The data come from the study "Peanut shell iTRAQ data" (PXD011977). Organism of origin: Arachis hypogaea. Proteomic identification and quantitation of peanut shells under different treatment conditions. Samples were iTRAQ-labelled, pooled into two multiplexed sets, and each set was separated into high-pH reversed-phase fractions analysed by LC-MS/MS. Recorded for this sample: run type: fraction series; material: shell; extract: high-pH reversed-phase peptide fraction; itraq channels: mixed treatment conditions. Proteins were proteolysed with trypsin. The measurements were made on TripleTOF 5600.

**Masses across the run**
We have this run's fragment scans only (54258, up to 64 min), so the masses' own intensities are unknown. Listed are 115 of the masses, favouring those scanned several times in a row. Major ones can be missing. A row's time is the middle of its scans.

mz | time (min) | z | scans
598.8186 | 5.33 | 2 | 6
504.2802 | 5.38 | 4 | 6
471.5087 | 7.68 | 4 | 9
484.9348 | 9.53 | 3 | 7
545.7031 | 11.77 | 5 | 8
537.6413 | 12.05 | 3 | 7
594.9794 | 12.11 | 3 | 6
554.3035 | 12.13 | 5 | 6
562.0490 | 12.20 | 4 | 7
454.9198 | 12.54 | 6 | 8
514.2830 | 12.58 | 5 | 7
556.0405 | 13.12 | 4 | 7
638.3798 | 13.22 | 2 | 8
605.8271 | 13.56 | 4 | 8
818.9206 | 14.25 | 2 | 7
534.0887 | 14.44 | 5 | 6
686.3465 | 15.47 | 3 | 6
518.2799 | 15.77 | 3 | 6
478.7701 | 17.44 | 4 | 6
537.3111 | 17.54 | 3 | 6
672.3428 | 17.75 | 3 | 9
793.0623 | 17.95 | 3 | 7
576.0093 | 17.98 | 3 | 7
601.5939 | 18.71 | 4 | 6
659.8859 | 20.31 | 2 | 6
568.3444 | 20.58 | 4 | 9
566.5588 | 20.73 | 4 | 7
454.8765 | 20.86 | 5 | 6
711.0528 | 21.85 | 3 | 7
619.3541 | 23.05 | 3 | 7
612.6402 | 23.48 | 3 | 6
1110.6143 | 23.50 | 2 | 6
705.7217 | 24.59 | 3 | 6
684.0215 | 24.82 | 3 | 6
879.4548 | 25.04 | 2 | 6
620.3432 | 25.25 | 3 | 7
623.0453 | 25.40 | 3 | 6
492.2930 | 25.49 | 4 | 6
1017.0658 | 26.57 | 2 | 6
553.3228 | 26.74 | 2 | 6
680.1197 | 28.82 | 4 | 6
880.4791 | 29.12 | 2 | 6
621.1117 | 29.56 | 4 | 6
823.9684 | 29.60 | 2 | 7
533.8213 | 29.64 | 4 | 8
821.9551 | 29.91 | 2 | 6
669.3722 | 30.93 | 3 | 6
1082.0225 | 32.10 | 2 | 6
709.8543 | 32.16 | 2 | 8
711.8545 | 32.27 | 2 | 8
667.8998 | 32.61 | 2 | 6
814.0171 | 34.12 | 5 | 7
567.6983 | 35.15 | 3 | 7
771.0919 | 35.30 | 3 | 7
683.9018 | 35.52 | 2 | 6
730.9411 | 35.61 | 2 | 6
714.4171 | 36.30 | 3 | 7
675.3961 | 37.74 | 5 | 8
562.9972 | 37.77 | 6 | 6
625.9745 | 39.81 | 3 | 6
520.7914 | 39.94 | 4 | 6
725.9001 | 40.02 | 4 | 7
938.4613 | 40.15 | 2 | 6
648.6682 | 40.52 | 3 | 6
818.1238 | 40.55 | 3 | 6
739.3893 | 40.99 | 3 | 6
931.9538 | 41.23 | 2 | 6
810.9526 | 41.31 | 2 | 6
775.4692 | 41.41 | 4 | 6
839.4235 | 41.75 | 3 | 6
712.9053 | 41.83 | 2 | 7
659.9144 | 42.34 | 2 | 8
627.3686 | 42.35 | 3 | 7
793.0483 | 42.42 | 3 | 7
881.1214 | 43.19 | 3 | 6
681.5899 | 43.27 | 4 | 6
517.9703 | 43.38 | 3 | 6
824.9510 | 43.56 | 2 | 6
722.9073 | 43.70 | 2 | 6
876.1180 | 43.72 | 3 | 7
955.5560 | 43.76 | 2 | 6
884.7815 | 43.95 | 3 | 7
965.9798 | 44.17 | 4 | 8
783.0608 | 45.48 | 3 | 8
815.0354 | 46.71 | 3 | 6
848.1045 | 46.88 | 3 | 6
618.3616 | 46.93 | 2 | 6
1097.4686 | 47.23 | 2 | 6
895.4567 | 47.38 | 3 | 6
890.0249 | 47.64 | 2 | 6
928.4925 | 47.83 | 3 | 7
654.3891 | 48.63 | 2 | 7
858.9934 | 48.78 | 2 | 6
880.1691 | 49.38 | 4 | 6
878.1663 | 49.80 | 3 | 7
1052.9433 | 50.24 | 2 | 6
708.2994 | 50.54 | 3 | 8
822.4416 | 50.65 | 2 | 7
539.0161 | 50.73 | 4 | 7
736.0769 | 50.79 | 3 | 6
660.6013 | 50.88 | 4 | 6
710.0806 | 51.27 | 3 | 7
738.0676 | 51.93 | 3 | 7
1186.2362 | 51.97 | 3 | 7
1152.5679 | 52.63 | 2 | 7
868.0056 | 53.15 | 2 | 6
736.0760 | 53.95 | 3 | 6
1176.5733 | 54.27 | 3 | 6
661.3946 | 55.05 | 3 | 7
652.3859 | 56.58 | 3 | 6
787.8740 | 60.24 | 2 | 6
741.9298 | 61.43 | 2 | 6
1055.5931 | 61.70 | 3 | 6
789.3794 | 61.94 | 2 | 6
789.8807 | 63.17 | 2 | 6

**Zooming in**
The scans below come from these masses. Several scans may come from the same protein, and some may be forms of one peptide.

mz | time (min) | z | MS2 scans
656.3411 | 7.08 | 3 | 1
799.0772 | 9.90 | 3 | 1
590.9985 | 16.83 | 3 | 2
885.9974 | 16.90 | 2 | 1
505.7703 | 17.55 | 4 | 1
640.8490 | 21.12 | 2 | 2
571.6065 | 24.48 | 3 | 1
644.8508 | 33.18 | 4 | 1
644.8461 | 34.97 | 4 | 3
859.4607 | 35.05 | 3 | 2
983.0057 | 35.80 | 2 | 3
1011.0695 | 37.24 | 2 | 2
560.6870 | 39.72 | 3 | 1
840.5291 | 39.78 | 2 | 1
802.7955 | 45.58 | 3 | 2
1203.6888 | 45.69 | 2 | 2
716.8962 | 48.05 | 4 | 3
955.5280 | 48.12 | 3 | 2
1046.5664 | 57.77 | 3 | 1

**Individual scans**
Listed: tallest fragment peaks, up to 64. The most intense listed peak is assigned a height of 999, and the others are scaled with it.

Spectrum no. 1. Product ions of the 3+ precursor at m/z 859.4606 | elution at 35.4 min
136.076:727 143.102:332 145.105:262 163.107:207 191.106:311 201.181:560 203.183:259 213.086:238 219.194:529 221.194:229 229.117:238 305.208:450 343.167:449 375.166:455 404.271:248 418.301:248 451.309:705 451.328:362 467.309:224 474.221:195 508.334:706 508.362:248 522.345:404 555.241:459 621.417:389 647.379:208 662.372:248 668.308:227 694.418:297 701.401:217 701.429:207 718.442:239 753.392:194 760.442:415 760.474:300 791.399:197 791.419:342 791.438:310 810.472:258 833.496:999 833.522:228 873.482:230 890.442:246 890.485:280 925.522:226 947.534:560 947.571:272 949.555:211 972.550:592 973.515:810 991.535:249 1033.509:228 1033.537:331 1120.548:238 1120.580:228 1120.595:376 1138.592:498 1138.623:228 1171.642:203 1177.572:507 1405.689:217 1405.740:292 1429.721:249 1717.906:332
Identified fragments: 451.309 = y1 +K[iTRAQ8plex] | 522.345 = y2 +A | 621.417 = y3 +V | 833.496 = y5 +PD | 947.534 = y6 +N | 418.301 = b1 +[iTRAQ8plex]-L | 662.372 = b3 +ED | 791.399 = b4 +E | 890.485 = b5 +V | 991.535 = b6 +T | 1138.592 = b7 +F | 1429.721 = b9 +YQ | 718.442 = y4-H2O | 973.515 = b6-H2O | 1120.580 = b7-H2O | 136.076 = immonium Y
Candidate sequences:
1. [iTRAQ8plex]-LEDEVTFYQTVNPDVAK[iTRAQ8plex], 99%
Protein: Protein disulfide-isomerase (Ahy_B08g094091, A0A444Y833)

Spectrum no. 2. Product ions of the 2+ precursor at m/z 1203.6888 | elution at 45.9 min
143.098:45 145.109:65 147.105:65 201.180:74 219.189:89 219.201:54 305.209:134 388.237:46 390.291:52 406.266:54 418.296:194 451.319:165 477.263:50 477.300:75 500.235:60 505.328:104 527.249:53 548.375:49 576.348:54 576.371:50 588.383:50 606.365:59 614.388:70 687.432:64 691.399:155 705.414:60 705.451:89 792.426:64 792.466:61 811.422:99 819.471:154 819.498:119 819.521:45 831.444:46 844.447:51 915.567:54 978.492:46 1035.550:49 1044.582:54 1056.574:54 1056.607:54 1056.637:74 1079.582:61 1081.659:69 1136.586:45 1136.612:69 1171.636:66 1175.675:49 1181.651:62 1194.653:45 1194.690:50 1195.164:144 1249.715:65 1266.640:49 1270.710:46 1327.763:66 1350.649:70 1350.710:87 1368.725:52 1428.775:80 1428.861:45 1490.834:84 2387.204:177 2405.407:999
Identified fragments: 451.319 = y1 +K[iTRAQ8plex] | 614.388 = y2 +Y | 1044.582 = y6 | 1327.763 = y9 +GIL | 1490.834 = y10 +Y | 418.296 = b1 +[iTRAQ8plex]-I | 505.328 = b2 +S | 606.365 = b3 +T | 705.451 = b4 +V | 819.498 = b5 +N | 1136.612 = b8 +PYG | 1249.715 = b9 +I | 687.432 = b4-H2O | 1194.690 = parent-H2O^2 | 1195.164 = parent-NH3^2
Candidate sequences:
1. [iTRAQ8plex]-ISTVNPYGILETSIYK[iTRAQ8plex], 99%
Protein: Basic 7S globulin (Ahy_B09g097769, A0A444XQ96)
Likely co-fragmented peptide: [iTRAQ8plex]-TAVDTWGTVDVLVNNAGITR/2 at m/z 1203.66, with 477.300 = b2 | 1136.586 = b8 | 1171.636 = y11 | 1270.710 = y12 | 1428.775 = y14

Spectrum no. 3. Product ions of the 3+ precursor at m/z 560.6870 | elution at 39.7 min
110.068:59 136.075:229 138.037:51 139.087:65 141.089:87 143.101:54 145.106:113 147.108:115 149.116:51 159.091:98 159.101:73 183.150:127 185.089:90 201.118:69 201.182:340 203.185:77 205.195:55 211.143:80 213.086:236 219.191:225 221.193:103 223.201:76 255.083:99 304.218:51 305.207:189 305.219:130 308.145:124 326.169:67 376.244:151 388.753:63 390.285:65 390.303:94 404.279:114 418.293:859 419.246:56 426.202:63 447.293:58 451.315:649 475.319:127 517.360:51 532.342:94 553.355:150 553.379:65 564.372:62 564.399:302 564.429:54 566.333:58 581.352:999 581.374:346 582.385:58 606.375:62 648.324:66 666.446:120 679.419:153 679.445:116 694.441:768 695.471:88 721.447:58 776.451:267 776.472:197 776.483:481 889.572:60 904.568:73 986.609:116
Identified fragments: 451.315 = y1 +K[iTRAQ8plex] | 564.399 = y2 +L | 679.419 = y3 +D | 776.483 = y4 +P | 889.572 = y5 +L | 986.609 = y6 +P | 418.293 = b1 +[iTRAQ8plex]-I | 581.352 = b2 +Y | 694.441 = b3 +I | 904.568 = b5 +PL | 390.303 = a1 | 553.355 = a2 | 666.446 = a3 | 185.089 = internal PD-CO | 211.143 = internal IP | 213.086 = internal PD | 326.169 = internal LPD | 136.075 = immonium Y
Candidate sequences:
1. [iTRAQ8plex]-IYIPLPDLK[iTRAQ8plex], 99%
Protein: Vesicle-fusing ATPase (Ahy_A03g017016, A0A445E4Z5)

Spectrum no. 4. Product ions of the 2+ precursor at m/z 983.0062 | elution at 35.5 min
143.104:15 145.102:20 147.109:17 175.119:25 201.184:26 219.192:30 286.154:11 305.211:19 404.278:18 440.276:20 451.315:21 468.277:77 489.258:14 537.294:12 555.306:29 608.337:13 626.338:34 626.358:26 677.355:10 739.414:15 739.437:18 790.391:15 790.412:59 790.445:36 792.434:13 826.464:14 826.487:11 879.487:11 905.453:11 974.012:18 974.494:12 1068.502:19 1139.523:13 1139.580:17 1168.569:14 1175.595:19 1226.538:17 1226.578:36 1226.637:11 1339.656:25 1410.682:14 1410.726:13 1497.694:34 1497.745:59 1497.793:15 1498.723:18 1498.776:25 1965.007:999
Identified fragments: 175.119 = y1 +R | 489.258 = y3 +WQ | 790.412 = y6 +LST | 905.453 = y7 +D | 1068.502 = y8 +Y | 1226.578 = y10 +SA | 1339.656 = y11 +L | 1410.682 = y12 +A | 1497.745 = y13 +S | 468.277 = b1 +[iTRAQ8plex]-Y | 555.306 = b2 +S | 626.338 = b3 +A | 739.437 = b4 +L | 826.464 = b5 +S | 1175.595 = b8 +AYD | 286.154 = y2-NH3 | 537.294 = b2-H2O | 608.337 = b3-H2O | 879.487 = b6-H2O | 440.276 = a1 | 974.012 = parent-H2O^2 | 974.494 = parent-NH3^2 | 1965.007 = parent | 305.211 = intact tag
Candidate sequences:
1. [iTRAQ8plex]-YSALSAYDLSTWQR, 99%
Protein: SMP-30/Gluconolactonase/LRE-like region domain-containing protein (Ahy_B09g096037, A0A444XHY4)

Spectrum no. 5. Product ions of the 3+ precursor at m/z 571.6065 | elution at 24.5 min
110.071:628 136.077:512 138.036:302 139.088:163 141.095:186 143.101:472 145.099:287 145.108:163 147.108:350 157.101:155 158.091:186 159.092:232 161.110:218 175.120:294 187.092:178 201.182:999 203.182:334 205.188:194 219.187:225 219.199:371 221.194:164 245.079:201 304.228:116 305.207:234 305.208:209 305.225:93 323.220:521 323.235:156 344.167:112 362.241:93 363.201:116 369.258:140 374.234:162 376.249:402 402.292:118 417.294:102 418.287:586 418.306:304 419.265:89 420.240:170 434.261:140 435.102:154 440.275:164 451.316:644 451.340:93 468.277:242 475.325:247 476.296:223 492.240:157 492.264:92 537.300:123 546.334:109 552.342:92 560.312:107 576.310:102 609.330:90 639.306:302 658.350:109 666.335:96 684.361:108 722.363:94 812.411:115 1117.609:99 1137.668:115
Identified fragments: 175.120 = y1 +R | 363.201 = y3 +TS | 492.240 = y4 +E | 639.306 = y5 +F | 468.277 = b1 +[iTRAQ8plex]-Y | 684.361 = b3 +SE | 812.411 = b5 +AG | 158.091 = y1-NH3 | 537.300 = b2-H2O | 666.335 = b3-H2O | 440.275 = a1 | 136.077 = immonium Y
Candidate sequences:
1. [iTRAQ8plex]-YSEAGDFFETSR, 99%
Protein: Uncharacterized protein (Ahy_A08g037763, A0A445BRQ3)

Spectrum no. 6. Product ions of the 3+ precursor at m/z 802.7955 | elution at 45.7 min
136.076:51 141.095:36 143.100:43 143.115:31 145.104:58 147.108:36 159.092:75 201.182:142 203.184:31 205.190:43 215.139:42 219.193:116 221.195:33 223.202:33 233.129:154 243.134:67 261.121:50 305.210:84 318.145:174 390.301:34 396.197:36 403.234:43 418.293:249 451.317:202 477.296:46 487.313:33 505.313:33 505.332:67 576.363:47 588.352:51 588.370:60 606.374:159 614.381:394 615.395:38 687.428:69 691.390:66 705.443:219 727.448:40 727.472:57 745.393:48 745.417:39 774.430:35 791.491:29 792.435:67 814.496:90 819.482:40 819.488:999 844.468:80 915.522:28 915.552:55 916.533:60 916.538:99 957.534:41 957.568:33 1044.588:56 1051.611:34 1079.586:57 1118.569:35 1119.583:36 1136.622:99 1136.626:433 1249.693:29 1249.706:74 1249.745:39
The same neutral mass as scan 2, in a different charge state and at about the same time. Recurring here: scan 2's b3, b4, b5, b8, b9, y1, y2 and y6.
Identified fragments: 451.317 = y1 +K[iTRAQ8plex] | 614.381 = y2 +Y | 727.472 = y3 +I | 814.496 = y4 +S | 915.552 = y5 +T | 1044.588 = y6 +E | 418.293 = b1 +[iTRAQ8plex]-I | 505.332 = b2 +S | 606.374 = b3 +T | 705.443 = b4 +V | 819.488 = b5 +N | 916.538 = b6 +P | 1136.626 = b8 +YG | 1249.706 = b9 +I | 487.313 = b2-H2O | 588.370 = b3-H2O | 687.428 = b4-H2O | 390.301 = a1 | 791.491 = a5 | 215.139 = internal LE-CO | 233.129 = internal PY-CO | 243.134 = internal LE | 261.121 = internal PY | 318.145 = internal PYG | 136.076 = immonium Y | 305.210 = intact tag
Candidate sequences:
1. [iTRAQ8plex]-ISTVNPYGILETSIYK[iTRAQ8plex], 99%
Protein: Basic 7S globulin (Ahy_B09g097769, A0A444XQ96)

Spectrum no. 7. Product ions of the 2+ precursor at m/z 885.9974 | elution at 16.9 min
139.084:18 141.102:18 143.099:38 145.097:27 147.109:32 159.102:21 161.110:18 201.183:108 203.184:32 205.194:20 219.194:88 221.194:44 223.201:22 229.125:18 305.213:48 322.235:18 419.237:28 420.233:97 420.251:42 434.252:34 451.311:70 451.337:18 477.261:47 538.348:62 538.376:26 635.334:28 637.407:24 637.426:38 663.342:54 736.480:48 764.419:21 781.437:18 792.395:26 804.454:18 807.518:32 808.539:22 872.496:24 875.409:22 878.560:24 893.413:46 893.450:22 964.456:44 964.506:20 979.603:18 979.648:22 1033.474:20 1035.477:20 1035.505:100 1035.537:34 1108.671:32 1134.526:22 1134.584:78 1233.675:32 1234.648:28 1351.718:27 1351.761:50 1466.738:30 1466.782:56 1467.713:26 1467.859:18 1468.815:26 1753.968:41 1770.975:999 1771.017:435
Identified fragments: 451.311 = y1 +K[iTRAQ8plex] | 538.348 = y2 +S | 637.426 = y3 +V | 736.480 = y4 +V | 807.518 = y5 +A | 878.560 = y6 +A | 979.603 = y7 +T | 1108.671 = y8 +E | 1351.761 = y10 +GW | 420.233 = b1 +[iTRAQ8plex]-D | 477.261 = b2 +G | 663.342 = b3 +W | 792.395 = b4 +E | 964.456 = b6 +TA | 1035.505 = b7 +A | 1134.584 = b8 +V | 875.409 = b5-H2O | 635.334 = a3 | 1770.975 = parent | 305.213 = intact tag
Candidate sequences:
1. [iTRAQ8plex]-DGWETAAVVSK[iTRAQ8plex], 99%
Protein: SMP-30/Gluconolactonase/LRE-like region domain-containing protein (Ahy_B09g096037, A0A444XHY4)

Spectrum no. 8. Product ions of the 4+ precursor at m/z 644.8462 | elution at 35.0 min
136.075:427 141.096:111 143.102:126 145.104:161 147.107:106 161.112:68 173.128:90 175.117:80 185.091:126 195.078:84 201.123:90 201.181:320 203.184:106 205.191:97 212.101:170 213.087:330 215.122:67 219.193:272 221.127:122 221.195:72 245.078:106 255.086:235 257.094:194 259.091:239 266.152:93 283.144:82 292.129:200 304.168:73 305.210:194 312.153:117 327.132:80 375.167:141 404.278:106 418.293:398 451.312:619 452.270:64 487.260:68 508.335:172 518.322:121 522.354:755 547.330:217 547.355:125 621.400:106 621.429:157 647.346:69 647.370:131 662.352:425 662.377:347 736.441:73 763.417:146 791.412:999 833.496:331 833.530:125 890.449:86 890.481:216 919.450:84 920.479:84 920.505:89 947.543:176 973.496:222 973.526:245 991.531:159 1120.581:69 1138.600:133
Same neutral mass as scan 1, in a different charge state and at about the same time. The peaks in common include that scan's b5, b6, b7, y1, y2, y3, y5 and y6.
Identified fragments: 451.312 = y1 +K[iTRAQ8plex] | 522.354 = y2 +A | 621.429 = y3 +V | 736.441 = y4 +D | 833.496 = y5 +P | 947.543 = y6 +N | 418.293 = b1 +[iTRAQ8plex]-L | 547.330 = b2 +E | 662.377 = b3 +D | 791.412 = b4 +E | 890.481 = b5 +V | 991.531 = b6 +T | 1138.600 = b7 +F | 973.526 = b6-H2O | 1120.581 = b7-H2O | 763.417 = a4 | 173.128 = internal VT-CO | 185.091 = internal PD-CO | 201.123 = internal VT | 212.101 = internal NP | 213.087 = internal PD | 245.078 = internal ED | 292.129 = internal YQ | 312.153 = internal PDV | 327.132 = internal NPD | 136.075 = immonium Y | 305.210 = intact tag
Candidate sequences:
1. [iTRAQ8plex]-LEDEVTFYQTVNPDVAK[iTRAQ8plex], 99%
Protein: Protein disulfide-isomerase (Ahy_B08g094091, A0A444Y833)

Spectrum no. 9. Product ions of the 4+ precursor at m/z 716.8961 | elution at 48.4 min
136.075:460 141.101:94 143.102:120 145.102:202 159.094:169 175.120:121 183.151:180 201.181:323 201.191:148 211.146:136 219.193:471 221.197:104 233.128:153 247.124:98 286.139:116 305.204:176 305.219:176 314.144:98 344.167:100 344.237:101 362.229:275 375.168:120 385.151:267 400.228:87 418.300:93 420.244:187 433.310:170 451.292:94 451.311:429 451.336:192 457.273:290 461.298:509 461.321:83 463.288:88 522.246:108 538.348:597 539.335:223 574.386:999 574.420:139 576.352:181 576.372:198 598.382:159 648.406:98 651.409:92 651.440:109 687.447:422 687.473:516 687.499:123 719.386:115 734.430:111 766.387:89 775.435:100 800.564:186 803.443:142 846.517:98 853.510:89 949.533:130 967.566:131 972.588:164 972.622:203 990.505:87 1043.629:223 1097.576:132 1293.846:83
Identified fragments: 451.311 = y1 +K[iTRAQ8plex] | 538.348 = y2 +S | 651.440 = y3 +I | 853.510 = y5 +SD | 362.229 = b1 +[iTRAQ8plex]-G | 461.298 = b2 +V | 574.386 = b3 +I | 687.473 = b4 +I | 800.564 = b5 +L | 972.588 = b7 +GD | 1043.629 = b8 +A | 949.533 = y6-H2O | 433.310 = a2 | 286.139 = internal LGD | 136.075 = immonium Y
Candidate sequences:
1. [iTRAQ8plex]-GVIILGDAPYNFGYLNSDISK[iTRAQ8plex], 99%
Protein: a variant or close relative of Basic 7S globulin (Ahy_B09g097769, A0A444XQ96)

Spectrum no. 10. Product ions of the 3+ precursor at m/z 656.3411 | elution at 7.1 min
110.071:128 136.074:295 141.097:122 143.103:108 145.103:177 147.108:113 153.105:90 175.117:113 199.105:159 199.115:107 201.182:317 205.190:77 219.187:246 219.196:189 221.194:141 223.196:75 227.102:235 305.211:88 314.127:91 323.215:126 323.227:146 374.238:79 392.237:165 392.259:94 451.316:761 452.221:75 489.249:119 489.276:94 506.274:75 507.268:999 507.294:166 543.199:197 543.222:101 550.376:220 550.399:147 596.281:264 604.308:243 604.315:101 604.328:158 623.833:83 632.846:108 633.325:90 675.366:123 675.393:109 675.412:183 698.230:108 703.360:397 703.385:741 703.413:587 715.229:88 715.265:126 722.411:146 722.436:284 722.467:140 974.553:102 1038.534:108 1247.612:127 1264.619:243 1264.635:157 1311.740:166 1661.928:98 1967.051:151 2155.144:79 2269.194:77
Identified fragments: 451.316 = y1 +K[iTRAQ8plex] | 550.376 = y2 +V | 722.436 = y4 +GD | 1038.534 = y7 +SND | 1264.635 = y9 +PE | 392.237 = b1 +[iTRAQ8plex]-S | 507.268 = b2 +D | 604.328 = b3 +P | 703.385 = b4 +V | 1247.612 = y9-NH3 | 675.393 = a4 | 543.199 = internal PESND | 305.211 = intact tag
Candidate sequences:
1. [iTRAQ8plex]-SDPVPESNDGDVK[iTRAQ8plex], 99%
Protein: Protein disulfide-isomerase (Ahy_B08g094091, A0A444Y833)

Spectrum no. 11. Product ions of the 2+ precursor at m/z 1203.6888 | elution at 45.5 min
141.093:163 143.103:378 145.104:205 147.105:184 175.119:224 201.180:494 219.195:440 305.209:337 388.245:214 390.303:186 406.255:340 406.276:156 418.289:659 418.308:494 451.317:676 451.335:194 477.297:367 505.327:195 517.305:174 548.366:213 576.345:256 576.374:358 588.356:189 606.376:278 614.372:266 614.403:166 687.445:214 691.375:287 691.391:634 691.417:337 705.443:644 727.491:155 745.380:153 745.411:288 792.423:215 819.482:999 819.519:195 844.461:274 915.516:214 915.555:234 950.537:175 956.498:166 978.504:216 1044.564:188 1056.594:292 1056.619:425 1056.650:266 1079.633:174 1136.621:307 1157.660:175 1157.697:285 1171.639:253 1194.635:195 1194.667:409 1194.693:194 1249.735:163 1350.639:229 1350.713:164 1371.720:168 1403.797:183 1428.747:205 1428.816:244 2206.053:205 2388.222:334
Same precursor as scan 2 and at about the same time. Recurring here: that scan's b1, b2, b3, b4, b5, b8 and y1.
Identified fragments: 451.317 = y1 +K[iTRAQ8plex] | 614.372 = y2 +Y | 915.555 = y5 +TSI | 1157.660 = y7 +LE | 418.289 = b1 +[iTRAQ8plex]-I | 505.327 = b2 +S | 606.376 = b3 +T | 705.443 = b4 +V | 819.482 = b5 +N | 1136.621 = b8 +PYG | 588.356 = b3-H2O | 687.445 = b4-H2O | 390.303 = a1 | 1194.693 = parent-H2O^2 | 305.209 = intact tag
Candidate sequences:
1. [iTRAQ8plex]-ISTVNPYGILETSIYK[iTRAQ8plex], 99%
Protein: Basic 7S globulin (Ahy_B09g097769, A0A444XQ96)

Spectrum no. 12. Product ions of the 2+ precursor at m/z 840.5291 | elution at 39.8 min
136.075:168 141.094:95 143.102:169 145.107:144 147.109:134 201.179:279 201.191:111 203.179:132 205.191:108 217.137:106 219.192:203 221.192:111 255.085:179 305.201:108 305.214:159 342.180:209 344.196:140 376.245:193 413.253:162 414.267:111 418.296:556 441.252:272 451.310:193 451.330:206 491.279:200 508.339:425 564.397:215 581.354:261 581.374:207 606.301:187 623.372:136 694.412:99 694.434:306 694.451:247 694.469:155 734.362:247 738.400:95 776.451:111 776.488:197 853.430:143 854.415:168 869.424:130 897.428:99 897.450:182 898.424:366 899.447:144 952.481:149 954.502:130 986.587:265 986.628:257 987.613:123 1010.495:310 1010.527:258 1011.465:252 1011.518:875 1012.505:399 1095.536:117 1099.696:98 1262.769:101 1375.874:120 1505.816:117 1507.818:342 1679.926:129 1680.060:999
The same neutral mass as scan 3, in a different charge state and at about the same time. Shared peaks include scan 3's b1, b2, b3, y1, y2, y4 and y6.
Identified fragments: 451.310 = y1 +K[iTRAQ8plex] | 564.397 = y2 +L | 776.488 = y4 +PD | 986.628 = y6 +PL | 1099.696 = y7 +I | 1262.769 = y8 +Y | 418.296 = b1 +[iTRAQ8plex]-I | 581.354 = b2 +Y | 694.451 = b3 +I | 623.372 = y8-NH3^2 | 1680.060 = parent | 136.075 = immonium Y | 305.214 = intact tag
Candidate sequences:
1. [iTRAQ8plex]-IYIPLPDLK[iTRAQ8plex], 99%
Protein: Vesicle-fusing ATPase (Ahy_A03g017016, A0A445E4Z5)

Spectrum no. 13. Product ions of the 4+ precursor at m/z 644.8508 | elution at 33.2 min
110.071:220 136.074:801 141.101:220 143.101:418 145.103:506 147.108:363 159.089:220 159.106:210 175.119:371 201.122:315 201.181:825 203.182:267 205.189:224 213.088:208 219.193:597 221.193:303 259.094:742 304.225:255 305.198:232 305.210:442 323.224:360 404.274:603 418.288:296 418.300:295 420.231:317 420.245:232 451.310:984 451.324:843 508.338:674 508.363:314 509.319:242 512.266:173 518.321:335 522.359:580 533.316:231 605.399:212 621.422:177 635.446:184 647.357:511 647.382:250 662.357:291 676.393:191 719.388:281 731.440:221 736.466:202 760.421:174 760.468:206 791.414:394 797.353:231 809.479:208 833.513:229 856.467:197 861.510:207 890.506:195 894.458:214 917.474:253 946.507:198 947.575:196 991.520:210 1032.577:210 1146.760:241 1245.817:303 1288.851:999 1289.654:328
Same neutral mass as scan 1, at another charge, but 2 min earlier. The peaks in common include scan 1's b1, b3, b4, b6, y3 and y5.
Identified fragments: 451.324 = y1 +K[iTRAQ8plex] | 522.359 = y2 +A | 621.422 = y3 +V | 736.466 = y4 +D | 833.513 = y5 +P | 418.300 = b1 +[iTRAQ8plex]-L | 662.357 = b3 +ED | 791.414 = b4 +E | 991.520 = b6 +VT | 136.074 = immonium Y
Candidate sequences:
1. [iTRAQ8plex]-LEDEVTFYQTVNPDVAK[iTRAQ8plex], 99%
Protein: Protein disulfide-isomerase (Ahy_B08g094091, A0A444Y833)

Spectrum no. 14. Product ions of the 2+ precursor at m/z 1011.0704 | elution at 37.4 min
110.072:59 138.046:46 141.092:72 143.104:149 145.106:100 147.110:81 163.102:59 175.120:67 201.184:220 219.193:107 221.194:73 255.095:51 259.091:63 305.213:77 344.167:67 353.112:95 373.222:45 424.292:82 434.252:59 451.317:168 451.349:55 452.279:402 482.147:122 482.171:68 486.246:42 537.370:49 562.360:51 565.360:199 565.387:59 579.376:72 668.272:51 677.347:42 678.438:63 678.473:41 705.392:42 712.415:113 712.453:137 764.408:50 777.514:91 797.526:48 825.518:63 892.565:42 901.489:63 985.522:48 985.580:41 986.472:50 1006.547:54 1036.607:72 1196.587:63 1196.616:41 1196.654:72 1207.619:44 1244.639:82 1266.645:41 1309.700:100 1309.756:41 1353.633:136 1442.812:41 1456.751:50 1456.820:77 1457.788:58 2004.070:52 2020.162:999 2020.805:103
Identified fragments: 451.317 = y1 +K[iTRAQ8plex] | 579.376 = y2 +Q | 678.438 = y3 +V | 777.514 = y4 +V | 1036.607 = y7 +GSD | 1196.616 = y8 +C[Carbamidomethyl] | 1309.700 = y9 +I | 1456.751 = y10 +F | 452.279 = b1 +[iTRAQ8plex]-F | 565.360 = b2 +L | 825.518 = b4 +FI | 1244.639 = b8 | 562.360 = y2-NH3 | 424.292 = a1 | 537.370 = a2 | 305.213 = intact tag
Candidate sequences:
1. [iTRAQ8plex]-FLFIC[Carbamidomethyl]GSDVVQK[iTRAQ8plex], 99%
Protein: Basic 7S globulin (Ahy_B09g097769, A0A444XQ96)

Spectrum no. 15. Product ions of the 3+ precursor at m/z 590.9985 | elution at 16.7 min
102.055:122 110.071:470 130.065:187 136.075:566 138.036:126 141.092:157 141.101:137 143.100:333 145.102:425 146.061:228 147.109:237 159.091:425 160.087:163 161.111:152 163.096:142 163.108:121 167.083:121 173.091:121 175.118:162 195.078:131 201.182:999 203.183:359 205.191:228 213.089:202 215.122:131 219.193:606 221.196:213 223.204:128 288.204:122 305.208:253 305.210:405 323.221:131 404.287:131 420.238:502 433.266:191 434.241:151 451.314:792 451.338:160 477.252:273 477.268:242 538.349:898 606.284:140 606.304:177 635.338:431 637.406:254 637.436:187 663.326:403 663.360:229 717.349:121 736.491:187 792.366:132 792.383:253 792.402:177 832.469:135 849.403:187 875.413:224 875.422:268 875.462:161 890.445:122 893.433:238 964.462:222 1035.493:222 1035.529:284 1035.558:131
The same neutral mass as scan 7, at another charge and at about the same time. Shared peaks include that scan's b1, b2, b4, b6, b7, y1, y2 and y4.
Identified fragments: 451.314 = y1 +K[iTRAQ8plex] | 538.349 = y2 +S | 637.406 = y3 +V | 736.491 = y4 +V | 420.238 = b1 +[iTRAQ8plex]-D | 477.268 = b2 +G | 792.383 = b4 +WE | 893.433 = b5 +T | 964.462 = b6 +A | 1035.493 = b7 +A | 875.422 = b5-H2O | 635.338 = a3 | 102.055 = immonium E | 159.091 = immonium W | 305.210 = intact tag
Candidate sequences:
1. [iTRAQ8plex]-DGWETAAVVSK[iTRAQ8plex], 99%
Protein: SMP-30/Gluconolactonase/LRE-like region domain-containing protein (Ahy_B09g096037, A0A444XHY4)

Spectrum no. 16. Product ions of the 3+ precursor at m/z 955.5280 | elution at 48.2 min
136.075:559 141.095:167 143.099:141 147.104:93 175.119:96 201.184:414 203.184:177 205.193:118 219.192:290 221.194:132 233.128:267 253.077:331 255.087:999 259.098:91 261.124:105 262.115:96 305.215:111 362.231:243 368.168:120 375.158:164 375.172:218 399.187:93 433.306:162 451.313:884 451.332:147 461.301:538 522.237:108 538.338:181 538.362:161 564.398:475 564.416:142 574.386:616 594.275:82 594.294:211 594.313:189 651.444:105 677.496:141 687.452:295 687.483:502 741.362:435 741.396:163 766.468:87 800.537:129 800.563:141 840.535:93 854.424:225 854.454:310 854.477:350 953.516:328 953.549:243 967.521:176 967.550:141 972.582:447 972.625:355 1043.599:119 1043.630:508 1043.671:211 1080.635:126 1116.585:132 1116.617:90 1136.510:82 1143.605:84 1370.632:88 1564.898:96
The same neutral mass as scan 9, at another charge and at about the same time. Shared peaks include scan 9's b1, b2, b3, b4, b5, b8, y1 and y3.
Identified fragments: 451.313 = y1 +K[iTRAQ8plex] | 538.362 = y2 +S | 651.444 = y3 +I | 766.468 = y4 +D | 967.550 = y6 +NS | 1080.635 = y7 +L | 362.231 = b1 +[iTRAQ8plex]-G | 461.301 = b2 +V | 574.386 = b3 +I | 687.483 = b4 +I | 800.563 = b5 +L | 972.625 = b7 +GD | 1043.630 = b8 +A | 1564.898 = b12 | 854.424 = y12-NH3^2 | 433.306 = a2 | 375.172 = internal PYN | 522.237 = internal PYNF | 136.075 = immonium Y | 305.215 = intact tag
Candidate sequences:
1. [iTRAQ8plex]-GVIILGDAPYNFGYLNSDISK[iTRAQ8plex], 99%
Protein: a variant or close relative of Basic 7S globulin (Ahy_B09g097769, A0A444XQ96)

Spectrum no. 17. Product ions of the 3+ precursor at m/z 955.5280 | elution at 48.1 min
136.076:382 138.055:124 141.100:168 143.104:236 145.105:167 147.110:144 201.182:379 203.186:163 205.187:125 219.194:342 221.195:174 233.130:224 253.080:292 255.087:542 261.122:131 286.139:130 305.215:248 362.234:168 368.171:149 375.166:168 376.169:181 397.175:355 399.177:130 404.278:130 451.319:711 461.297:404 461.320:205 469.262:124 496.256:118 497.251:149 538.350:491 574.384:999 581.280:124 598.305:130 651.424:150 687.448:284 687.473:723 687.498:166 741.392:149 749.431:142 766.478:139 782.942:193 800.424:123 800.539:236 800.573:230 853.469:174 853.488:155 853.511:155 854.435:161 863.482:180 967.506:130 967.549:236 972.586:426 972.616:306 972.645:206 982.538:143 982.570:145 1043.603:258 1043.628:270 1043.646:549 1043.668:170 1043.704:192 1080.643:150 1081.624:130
The same precursor as scan 16 and at about the same time. Shared peaks include that scan's b2, b3, b4, b7, b8, y1, y2 and y6.
Identified fragments: 451.319 = y1 +K[iTRAQ8plex] | 538.350 = y2 +S | 651.424 = y3 +I | 853.488 = y5 +SD | 967.549 = y6 +N | 362.234 = b1 +[iTRAQ8plex]-G | 461.297 = b2 +V | 574.384 = b3 +I | 687.473 = b4 +I | 800.539 = b5 +L | 972.616 = b7 +GD | 1043.646 = b8 +A | 749.431 = y4-NH3 | 854.435 = y12-NH3^2 | 286.139 = internal LGD | 375.166 = internal PYN | 136.076 = immonium Y | 305.215 = intact tag
Candidate sequences:
1. [iTRAQ8plex]-GVIILGDAPYNFGYLNSDISK[iTRAQ8plex], 99%
Protein: a variant or close relative of Basic 7S globulin (Ahy_B09g097769, A0A444XQ96)

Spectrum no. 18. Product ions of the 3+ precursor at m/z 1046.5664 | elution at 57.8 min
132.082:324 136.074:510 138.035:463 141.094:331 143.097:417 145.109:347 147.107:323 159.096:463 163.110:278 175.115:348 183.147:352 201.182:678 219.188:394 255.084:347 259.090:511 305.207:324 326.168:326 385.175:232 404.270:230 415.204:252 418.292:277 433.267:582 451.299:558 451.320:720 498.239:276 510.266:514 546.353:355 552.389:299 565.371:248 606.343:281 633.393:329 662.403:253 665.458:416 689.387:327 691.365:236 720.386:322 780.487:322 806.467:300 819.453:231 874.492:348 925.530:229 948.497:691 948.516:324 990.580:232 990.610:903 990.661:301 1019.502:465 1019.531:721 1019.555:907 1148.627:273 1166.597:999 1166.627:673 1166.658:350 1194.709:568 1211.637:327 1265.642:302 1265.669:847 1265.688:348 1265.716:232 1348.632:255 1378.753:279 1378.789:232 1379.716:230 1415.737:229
Identified fragments: 451.320 = y1 +K[iTRAQ8plex] | 665.458 = y3 +LT | 780.487 = y4 +D | 990.610 = y6 +PI | 1194.709 = y8 +GF | 433.267 = b1 +[iTRAQ8plex]-Q | 546.353 = b2 +L | 633.393 = b3 +S | 819.453 = b5 +GE | 948.497 = b6 +E | 1019.531 = b7 +A | 1166.597 = b8 +F | 1265.669 = b9 +V | 1378.753 = b10 +L | 136.074 = immonium Y
Candidate sequences:
1. [iTRAQ8plex]-QLSGEEAFVLWDTYGFPIDLTK[iTRAQ8plex], 99%
Protein: Alanine--tRNA ligase (Ahy_A03g016492, A0A445E3E5)

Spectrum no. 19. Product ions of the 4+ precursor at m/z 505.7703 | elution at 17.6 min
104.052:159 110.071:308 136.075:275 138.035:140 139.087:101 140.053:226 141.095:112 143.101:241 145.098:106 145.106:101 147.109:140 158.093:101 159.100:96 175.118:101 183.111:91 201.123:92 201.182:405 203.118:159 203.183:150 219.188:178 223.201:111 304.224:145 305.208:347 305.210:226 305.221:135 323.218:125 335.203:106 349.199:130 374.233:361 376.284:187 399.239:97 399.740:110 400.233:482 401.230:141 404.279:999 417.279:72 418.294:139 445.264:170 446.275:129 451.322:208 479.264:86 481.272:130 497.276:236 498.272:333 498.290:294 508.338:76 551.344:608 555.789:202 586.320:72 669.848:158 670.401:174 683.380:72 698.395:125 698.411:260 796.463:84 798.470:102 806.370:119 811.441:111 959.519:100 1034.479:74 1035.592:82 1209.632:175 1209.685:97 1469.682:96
Identified fragments: 451.322 = y1 +K[iTRAQ8plex] | 508.338 = y2 +G | 498.272 = y6^2 | 555.789 = y7^2 +D | 1209.632 = y8 +V | 669.848 = y9^2 +E | 404.279 = b1 +[iTRAQ8plex]-V | 551.344 = b2 +F | 811.441 = b4 +ME | 376.284 = a1 | 104.052 = immonium M | 305.210 = intact tag
Candidate sequences:
1. [iTRAQ8plex]-VFMEVDTDRDGK[iTRAQ8plex], 99%
Protein: Uncharacterized protein (Ahy_A08g037763, A0A445BRQ3)

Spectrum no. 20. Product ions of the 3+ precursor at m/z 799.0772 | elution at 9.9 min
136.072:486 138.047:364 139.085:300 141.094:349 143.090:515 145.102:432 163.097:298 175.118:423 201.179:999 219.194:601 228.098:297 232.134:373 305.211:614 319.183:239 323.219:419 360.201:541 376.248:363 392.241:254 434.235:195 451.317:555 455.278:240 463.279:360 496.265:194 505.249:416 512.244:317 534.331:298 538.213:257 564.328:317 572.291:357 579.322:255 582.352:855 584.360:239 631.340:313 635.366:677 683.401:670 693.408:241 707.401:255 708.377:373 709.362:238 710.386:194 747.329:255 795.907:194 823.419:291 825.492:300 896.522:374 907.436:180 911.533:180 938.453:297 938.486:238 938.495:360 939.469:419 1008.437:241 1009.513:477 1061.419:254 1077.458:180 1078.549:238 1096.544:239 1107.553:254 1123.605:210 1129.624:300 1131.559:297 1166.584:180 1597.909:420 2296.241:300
Identified fragments: 451.317 = y1 +K[iTRAQ8plex] | 582.352 = y2 +M | 683.401 = y3 +T | 825.492 = y5 +AA | 896.522 = y6 +A | 392.241 = b1 +[iTRAQ8plex]-S | 463.279 = b2 +A | 564.328 = b3 +T | 635.366 = b4 +A | 938.486 = b7 +STD | 1009.513 = b8 +A | 1096.544 = b9 +S | 907.436 = y17-H2O^2 | 1078.549 = b9-H2O | 305.211 = intact tag
Candidate sequences:
1. [iTRAQ8plex]-SATASTDASSSSAAAAATMK[iTRAQ8plex], 99%
Protein: Cullin-4 (Ahy_B03g061904, A0A444ZSB8)

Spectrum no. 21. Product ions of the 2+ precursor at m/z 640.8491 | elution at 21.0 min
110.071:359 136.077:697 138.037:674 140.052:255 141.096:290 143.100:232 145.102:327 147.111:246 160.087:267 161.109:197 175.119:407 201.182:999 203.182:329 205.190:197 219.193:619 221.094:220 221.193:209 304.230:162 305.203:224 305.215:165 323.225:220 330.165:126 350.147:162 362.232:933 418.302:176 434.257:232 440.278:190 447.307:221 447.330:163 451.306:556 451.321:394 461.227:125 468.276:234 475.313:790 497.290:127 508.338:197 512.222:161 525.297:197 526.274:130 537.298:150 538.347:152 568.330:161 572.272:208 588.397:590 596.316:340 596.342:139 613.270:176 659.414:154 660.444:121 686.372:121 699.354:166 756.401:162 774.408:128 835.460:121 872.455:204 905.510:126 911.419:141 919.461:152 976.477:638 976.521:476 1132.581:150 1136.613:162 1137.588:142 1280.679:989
Identified fragments: 175.119 = y1 +R | 572.272 = y4 +YFS | 756.401 = y6 +AI | 919.461 = y7 +Y | 362.232 = b1 +[iTRAQ8plex]-G | 525.297 = b2 +Y | 596.342 = b3 +A | 568.330 = a3 | 136.077 = immonium Y
Candidate sequences:
1. [iTRAQ8plex]-GYAIYFSR, 95%
Protein: 3-deoxy-manno-octulosonate cytidylyltransferase (Ahy_B08g092689, A0A444Y4J8)

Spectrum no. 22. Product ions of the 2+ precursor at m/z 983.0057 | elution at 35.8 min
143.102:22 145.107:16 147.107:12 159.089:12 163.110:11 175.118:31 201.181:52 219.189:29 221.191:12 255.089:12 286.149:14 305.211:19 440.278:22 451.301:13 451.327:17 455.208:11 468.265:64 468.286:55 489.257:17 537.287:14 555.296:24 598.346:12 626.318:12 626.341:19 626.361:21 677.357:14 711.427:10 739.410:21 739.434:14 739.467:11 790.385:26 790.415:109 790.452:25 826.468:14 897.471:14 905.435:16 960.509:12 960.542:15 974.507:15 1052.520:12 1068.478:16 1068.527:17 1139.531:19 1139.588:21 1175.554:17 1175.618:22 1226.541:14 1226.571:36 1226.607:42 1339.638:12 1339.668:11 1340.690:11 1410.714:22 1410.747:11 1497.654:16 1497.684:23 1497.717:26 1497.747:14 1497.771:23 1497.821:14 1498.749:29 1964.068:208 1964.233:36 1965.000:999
The same precursor as scan 4 and at about the same time. Shared peaks include scan 4's b5, y1, y3, y6, y7, y10, y11 and y13.
Identified fragments: 175.118 = y1 +R | 489.257 = y3 +WQ | 790.415 = y6 +LST | 905.435 = y7 +D | 1068.527 = y8 +Y | 1139.531 = y9 +A | 1226.571 = y10 +S | 1339.668 = y11 +L | 1410.714 = y12 +A | 1497.747 = y13 +S | 626.341 = b3 +[iTRAQ8plex]-YSA | 739.434 = b4 +L | 826.468 = b5 +S | 286.149 = y2-NH3 | 537.287 = b2-H2O | 440.278 = a1 | 598.346 = a3 | 974.507 = parent-NH3^2 | 1965.000 = parent | 159.089 = immonium W | 305.211 = intact tag
Candidate sequences:
1. [iTRAQ8plex]-YSALSAYDLSTWQR, 99%
Protein: SMP-30/Gluconolactonase/LRE-like region domain-containing protein (Ahy_B09g096037, A0A444XHY4)

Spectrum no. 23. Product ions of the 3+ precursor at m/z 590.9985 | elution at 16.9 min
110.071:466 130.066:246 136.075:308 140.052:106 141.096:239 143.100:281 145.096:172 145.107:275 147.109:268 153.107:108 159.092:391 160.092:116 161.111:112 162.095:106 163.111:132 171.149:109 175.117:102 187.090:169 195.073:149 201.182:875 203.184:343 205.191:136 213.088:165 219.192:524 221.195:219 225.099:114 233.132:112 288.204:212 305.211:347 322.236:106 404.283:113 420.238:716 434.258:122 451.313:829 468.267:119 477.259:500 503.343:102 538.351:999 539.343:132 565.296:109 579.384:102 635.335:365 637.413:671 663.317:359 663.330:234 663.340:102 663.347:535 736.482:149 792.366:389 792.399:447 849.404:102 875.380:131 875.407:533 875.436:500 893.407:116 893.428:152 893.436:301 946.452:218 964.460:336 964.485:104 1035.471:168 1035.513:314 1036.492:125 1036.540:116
Same precursor as scan 15 and at about the same time. The peaks in common include that scan's b4, b5, b6, b7, y1, y2, y3 and y4.
Identified fragments: 451.313 = y1 +K[iTRAQ8plex] | 538.351 = y2 +S | 637.413 = y3 +V | 736.482 = y4 +V | 420.238 = b1 +[iTRAQ8plex]-D | 477.259 = b2 +G | 663.340 = b3 +W | 792.399 = b4 +E | 893.428 = b5 +T | 964.460 = b6 +A | 1035.513 = b7 +A | 875.407 = b5-H2O | 946.452 = b6-H2O | 635.335 = a3 | 159.092 = immonium W | 305.211 = intact tag
Candidate sequences:
1. [iTRAQ8plex]-DGWETAAVVSK[iTRAQ8plex], 99%
Protein: SMP-30/Gluconolactonase/LRE-like region domain-containing protein (Ahy_B09g096037, A0A444XHY4)

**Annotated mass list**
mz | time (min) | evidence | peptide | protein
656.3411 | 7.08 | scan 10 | [iTRAQ8plex]-SDPVPESNDGDVK[iTRAQ8plex] | Protein disulfide-isomerase (A0A444Y833)
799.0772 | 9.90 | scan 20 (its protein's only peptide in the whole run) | [iTRAQ8plex]-SATASTDASSSSAAAAATMK[iTRAQ8plex] | Cullin-4 (A0A444ZSB8) (rests on one peptide)
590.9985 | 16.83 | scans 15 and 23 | [iTRAQ8plex]-DGWETAAVVSK[iTRAQ8plex] | SMP-30/Gluconolactonase/LRE-like region domain-containing protein (A0A444XHY4)
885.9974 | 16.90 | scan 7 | [iTRAQ8plex]-DGWETAAVVSK[iTRAQ8plex] | SMP-30/Gluconolactonase/LRE-like region domain-containing protein (A0A444XHY4)
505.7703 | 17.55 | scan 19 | [iTRAQ8plex]-VFMEVDTDRDGK[iTRAQ8plex] | Uncharacterized protein (A0A445BRQ3)
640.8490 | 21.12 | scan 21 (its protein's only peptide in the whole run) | [iTRAQ8plex]-GYAIYFSR | 3-deoxy-manno-octulosonate cytidylyltransferase (A0A444Y4J8) (rests on one peptide)
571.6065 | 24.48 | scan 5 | [iTRAQ8plex]-YSEAGDFFETSR | Uncharacterized protein (A0A445BRQ3)
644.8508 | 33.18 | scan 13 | [iTRAQ8plex]-LEDEVTFYQTVNPDVAK[iTRAQ8plex] | Protein disulfide-isomerase (A0A444Y833)
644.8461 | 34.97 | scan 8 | [iTRAQ8plex]-LEDEVTFYQTVNPDVAK[iTRAQ8plex] | Protein disulfide-isomerase (A0A444Y833)
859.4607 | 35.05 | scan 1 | [iTRAQ8plex]-LEDEVTFYQTVNPDVAK[iTRAQ8plex] | Protein disulfide-isomerase (A0A444Y833)
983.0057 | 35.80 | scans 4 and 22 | [iTRAQ8plex]-YSALSAYDLSTWQR | SMP-30/Gluconolactonase/LRE-like region domain-containing protein (A0A444XHY4)
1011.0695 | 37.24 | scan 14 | [iTRAQ8plex]-FLFIC[Carbamidomethyl]GSDVVQK[iTRAQ8plex] | Basic 7S globulin (A0A444XQ96)
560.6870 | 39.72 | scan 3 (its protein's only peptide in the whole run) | [iTRAQ8plex]-IYIPLPDLK[iTRAQ8plex] | Vesicle-fusing ATPase (A0A445E4Z5) (rests on one peptide)
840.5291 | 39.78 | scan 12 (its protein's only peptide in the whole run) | [iTRAQ8plex]-IYIPLPDLK[iTRAQ8plex] | Vesicle-fusing ATPase (A0A445E4Z5) (rests on one peptide)
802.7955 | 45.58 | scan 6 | [iTRAQ8plex]-ISTVNPYGILETSIYK[iTRAQ8plex] | Basic 7S globulin (A0A444XQ96)
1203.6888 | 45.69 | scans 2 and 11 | [iTRAQ8plex]-ISTVNPYGILETSIYK[iTRAQ8plex] | Basic 7S globulin (A0A444XQ96)
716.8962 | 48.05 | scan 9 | [iTRAQ8plex]-GVIILGDAPYNFGYLNSDISK[iTRAQ8plex] | a variant or close relative of Basic 7S globulin (A0A444XQ96)
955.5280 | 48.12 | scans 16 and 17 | [iTRAQ8plex]-GVIILGDAPYNFGYLNSDISK[iTRAQ8plex] | a variant or close relative of Basic 7S globulin (A0A444XQ96)
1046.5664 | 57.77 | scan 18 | [iTRAQ8plex]-QLSGEEAFVLWDTYGFPIDLTK[iTRAQ8plex] | Alanine--tRNA ligase (A0A445E3E5)

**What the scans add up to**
- Scans 1, 8, 10 and 13: 2 peptides of Protein disulfide-isomerase (Ahy_B08g094091, A0A444Y833). These scans cover residues 246-262 and 426-438 of its 586 residues.
- Scans 2, 6, 9, 11, 14, 16 and 17: 3 peptides of Basic 7S globulin (Ahy_B09g097769, A0A444XQ96) or of its close relatives.
- Scans 4, 7, 15, 22 and 23: 2 peptides of SMP-30/Gluconolactonase/LRE-like region domain-containing protein (Ahy_B09g096037, A0A444XHY4). These scans cover residues 125-138 and 276-286 of its 327 residues.
- Scans 5 and 19: 2 peptides of Uncharacterized protein (Ahy_A08g037763, A0A445BRQ3). These scans cover residues 450-461 and 1005-1016 of its 1181 residues.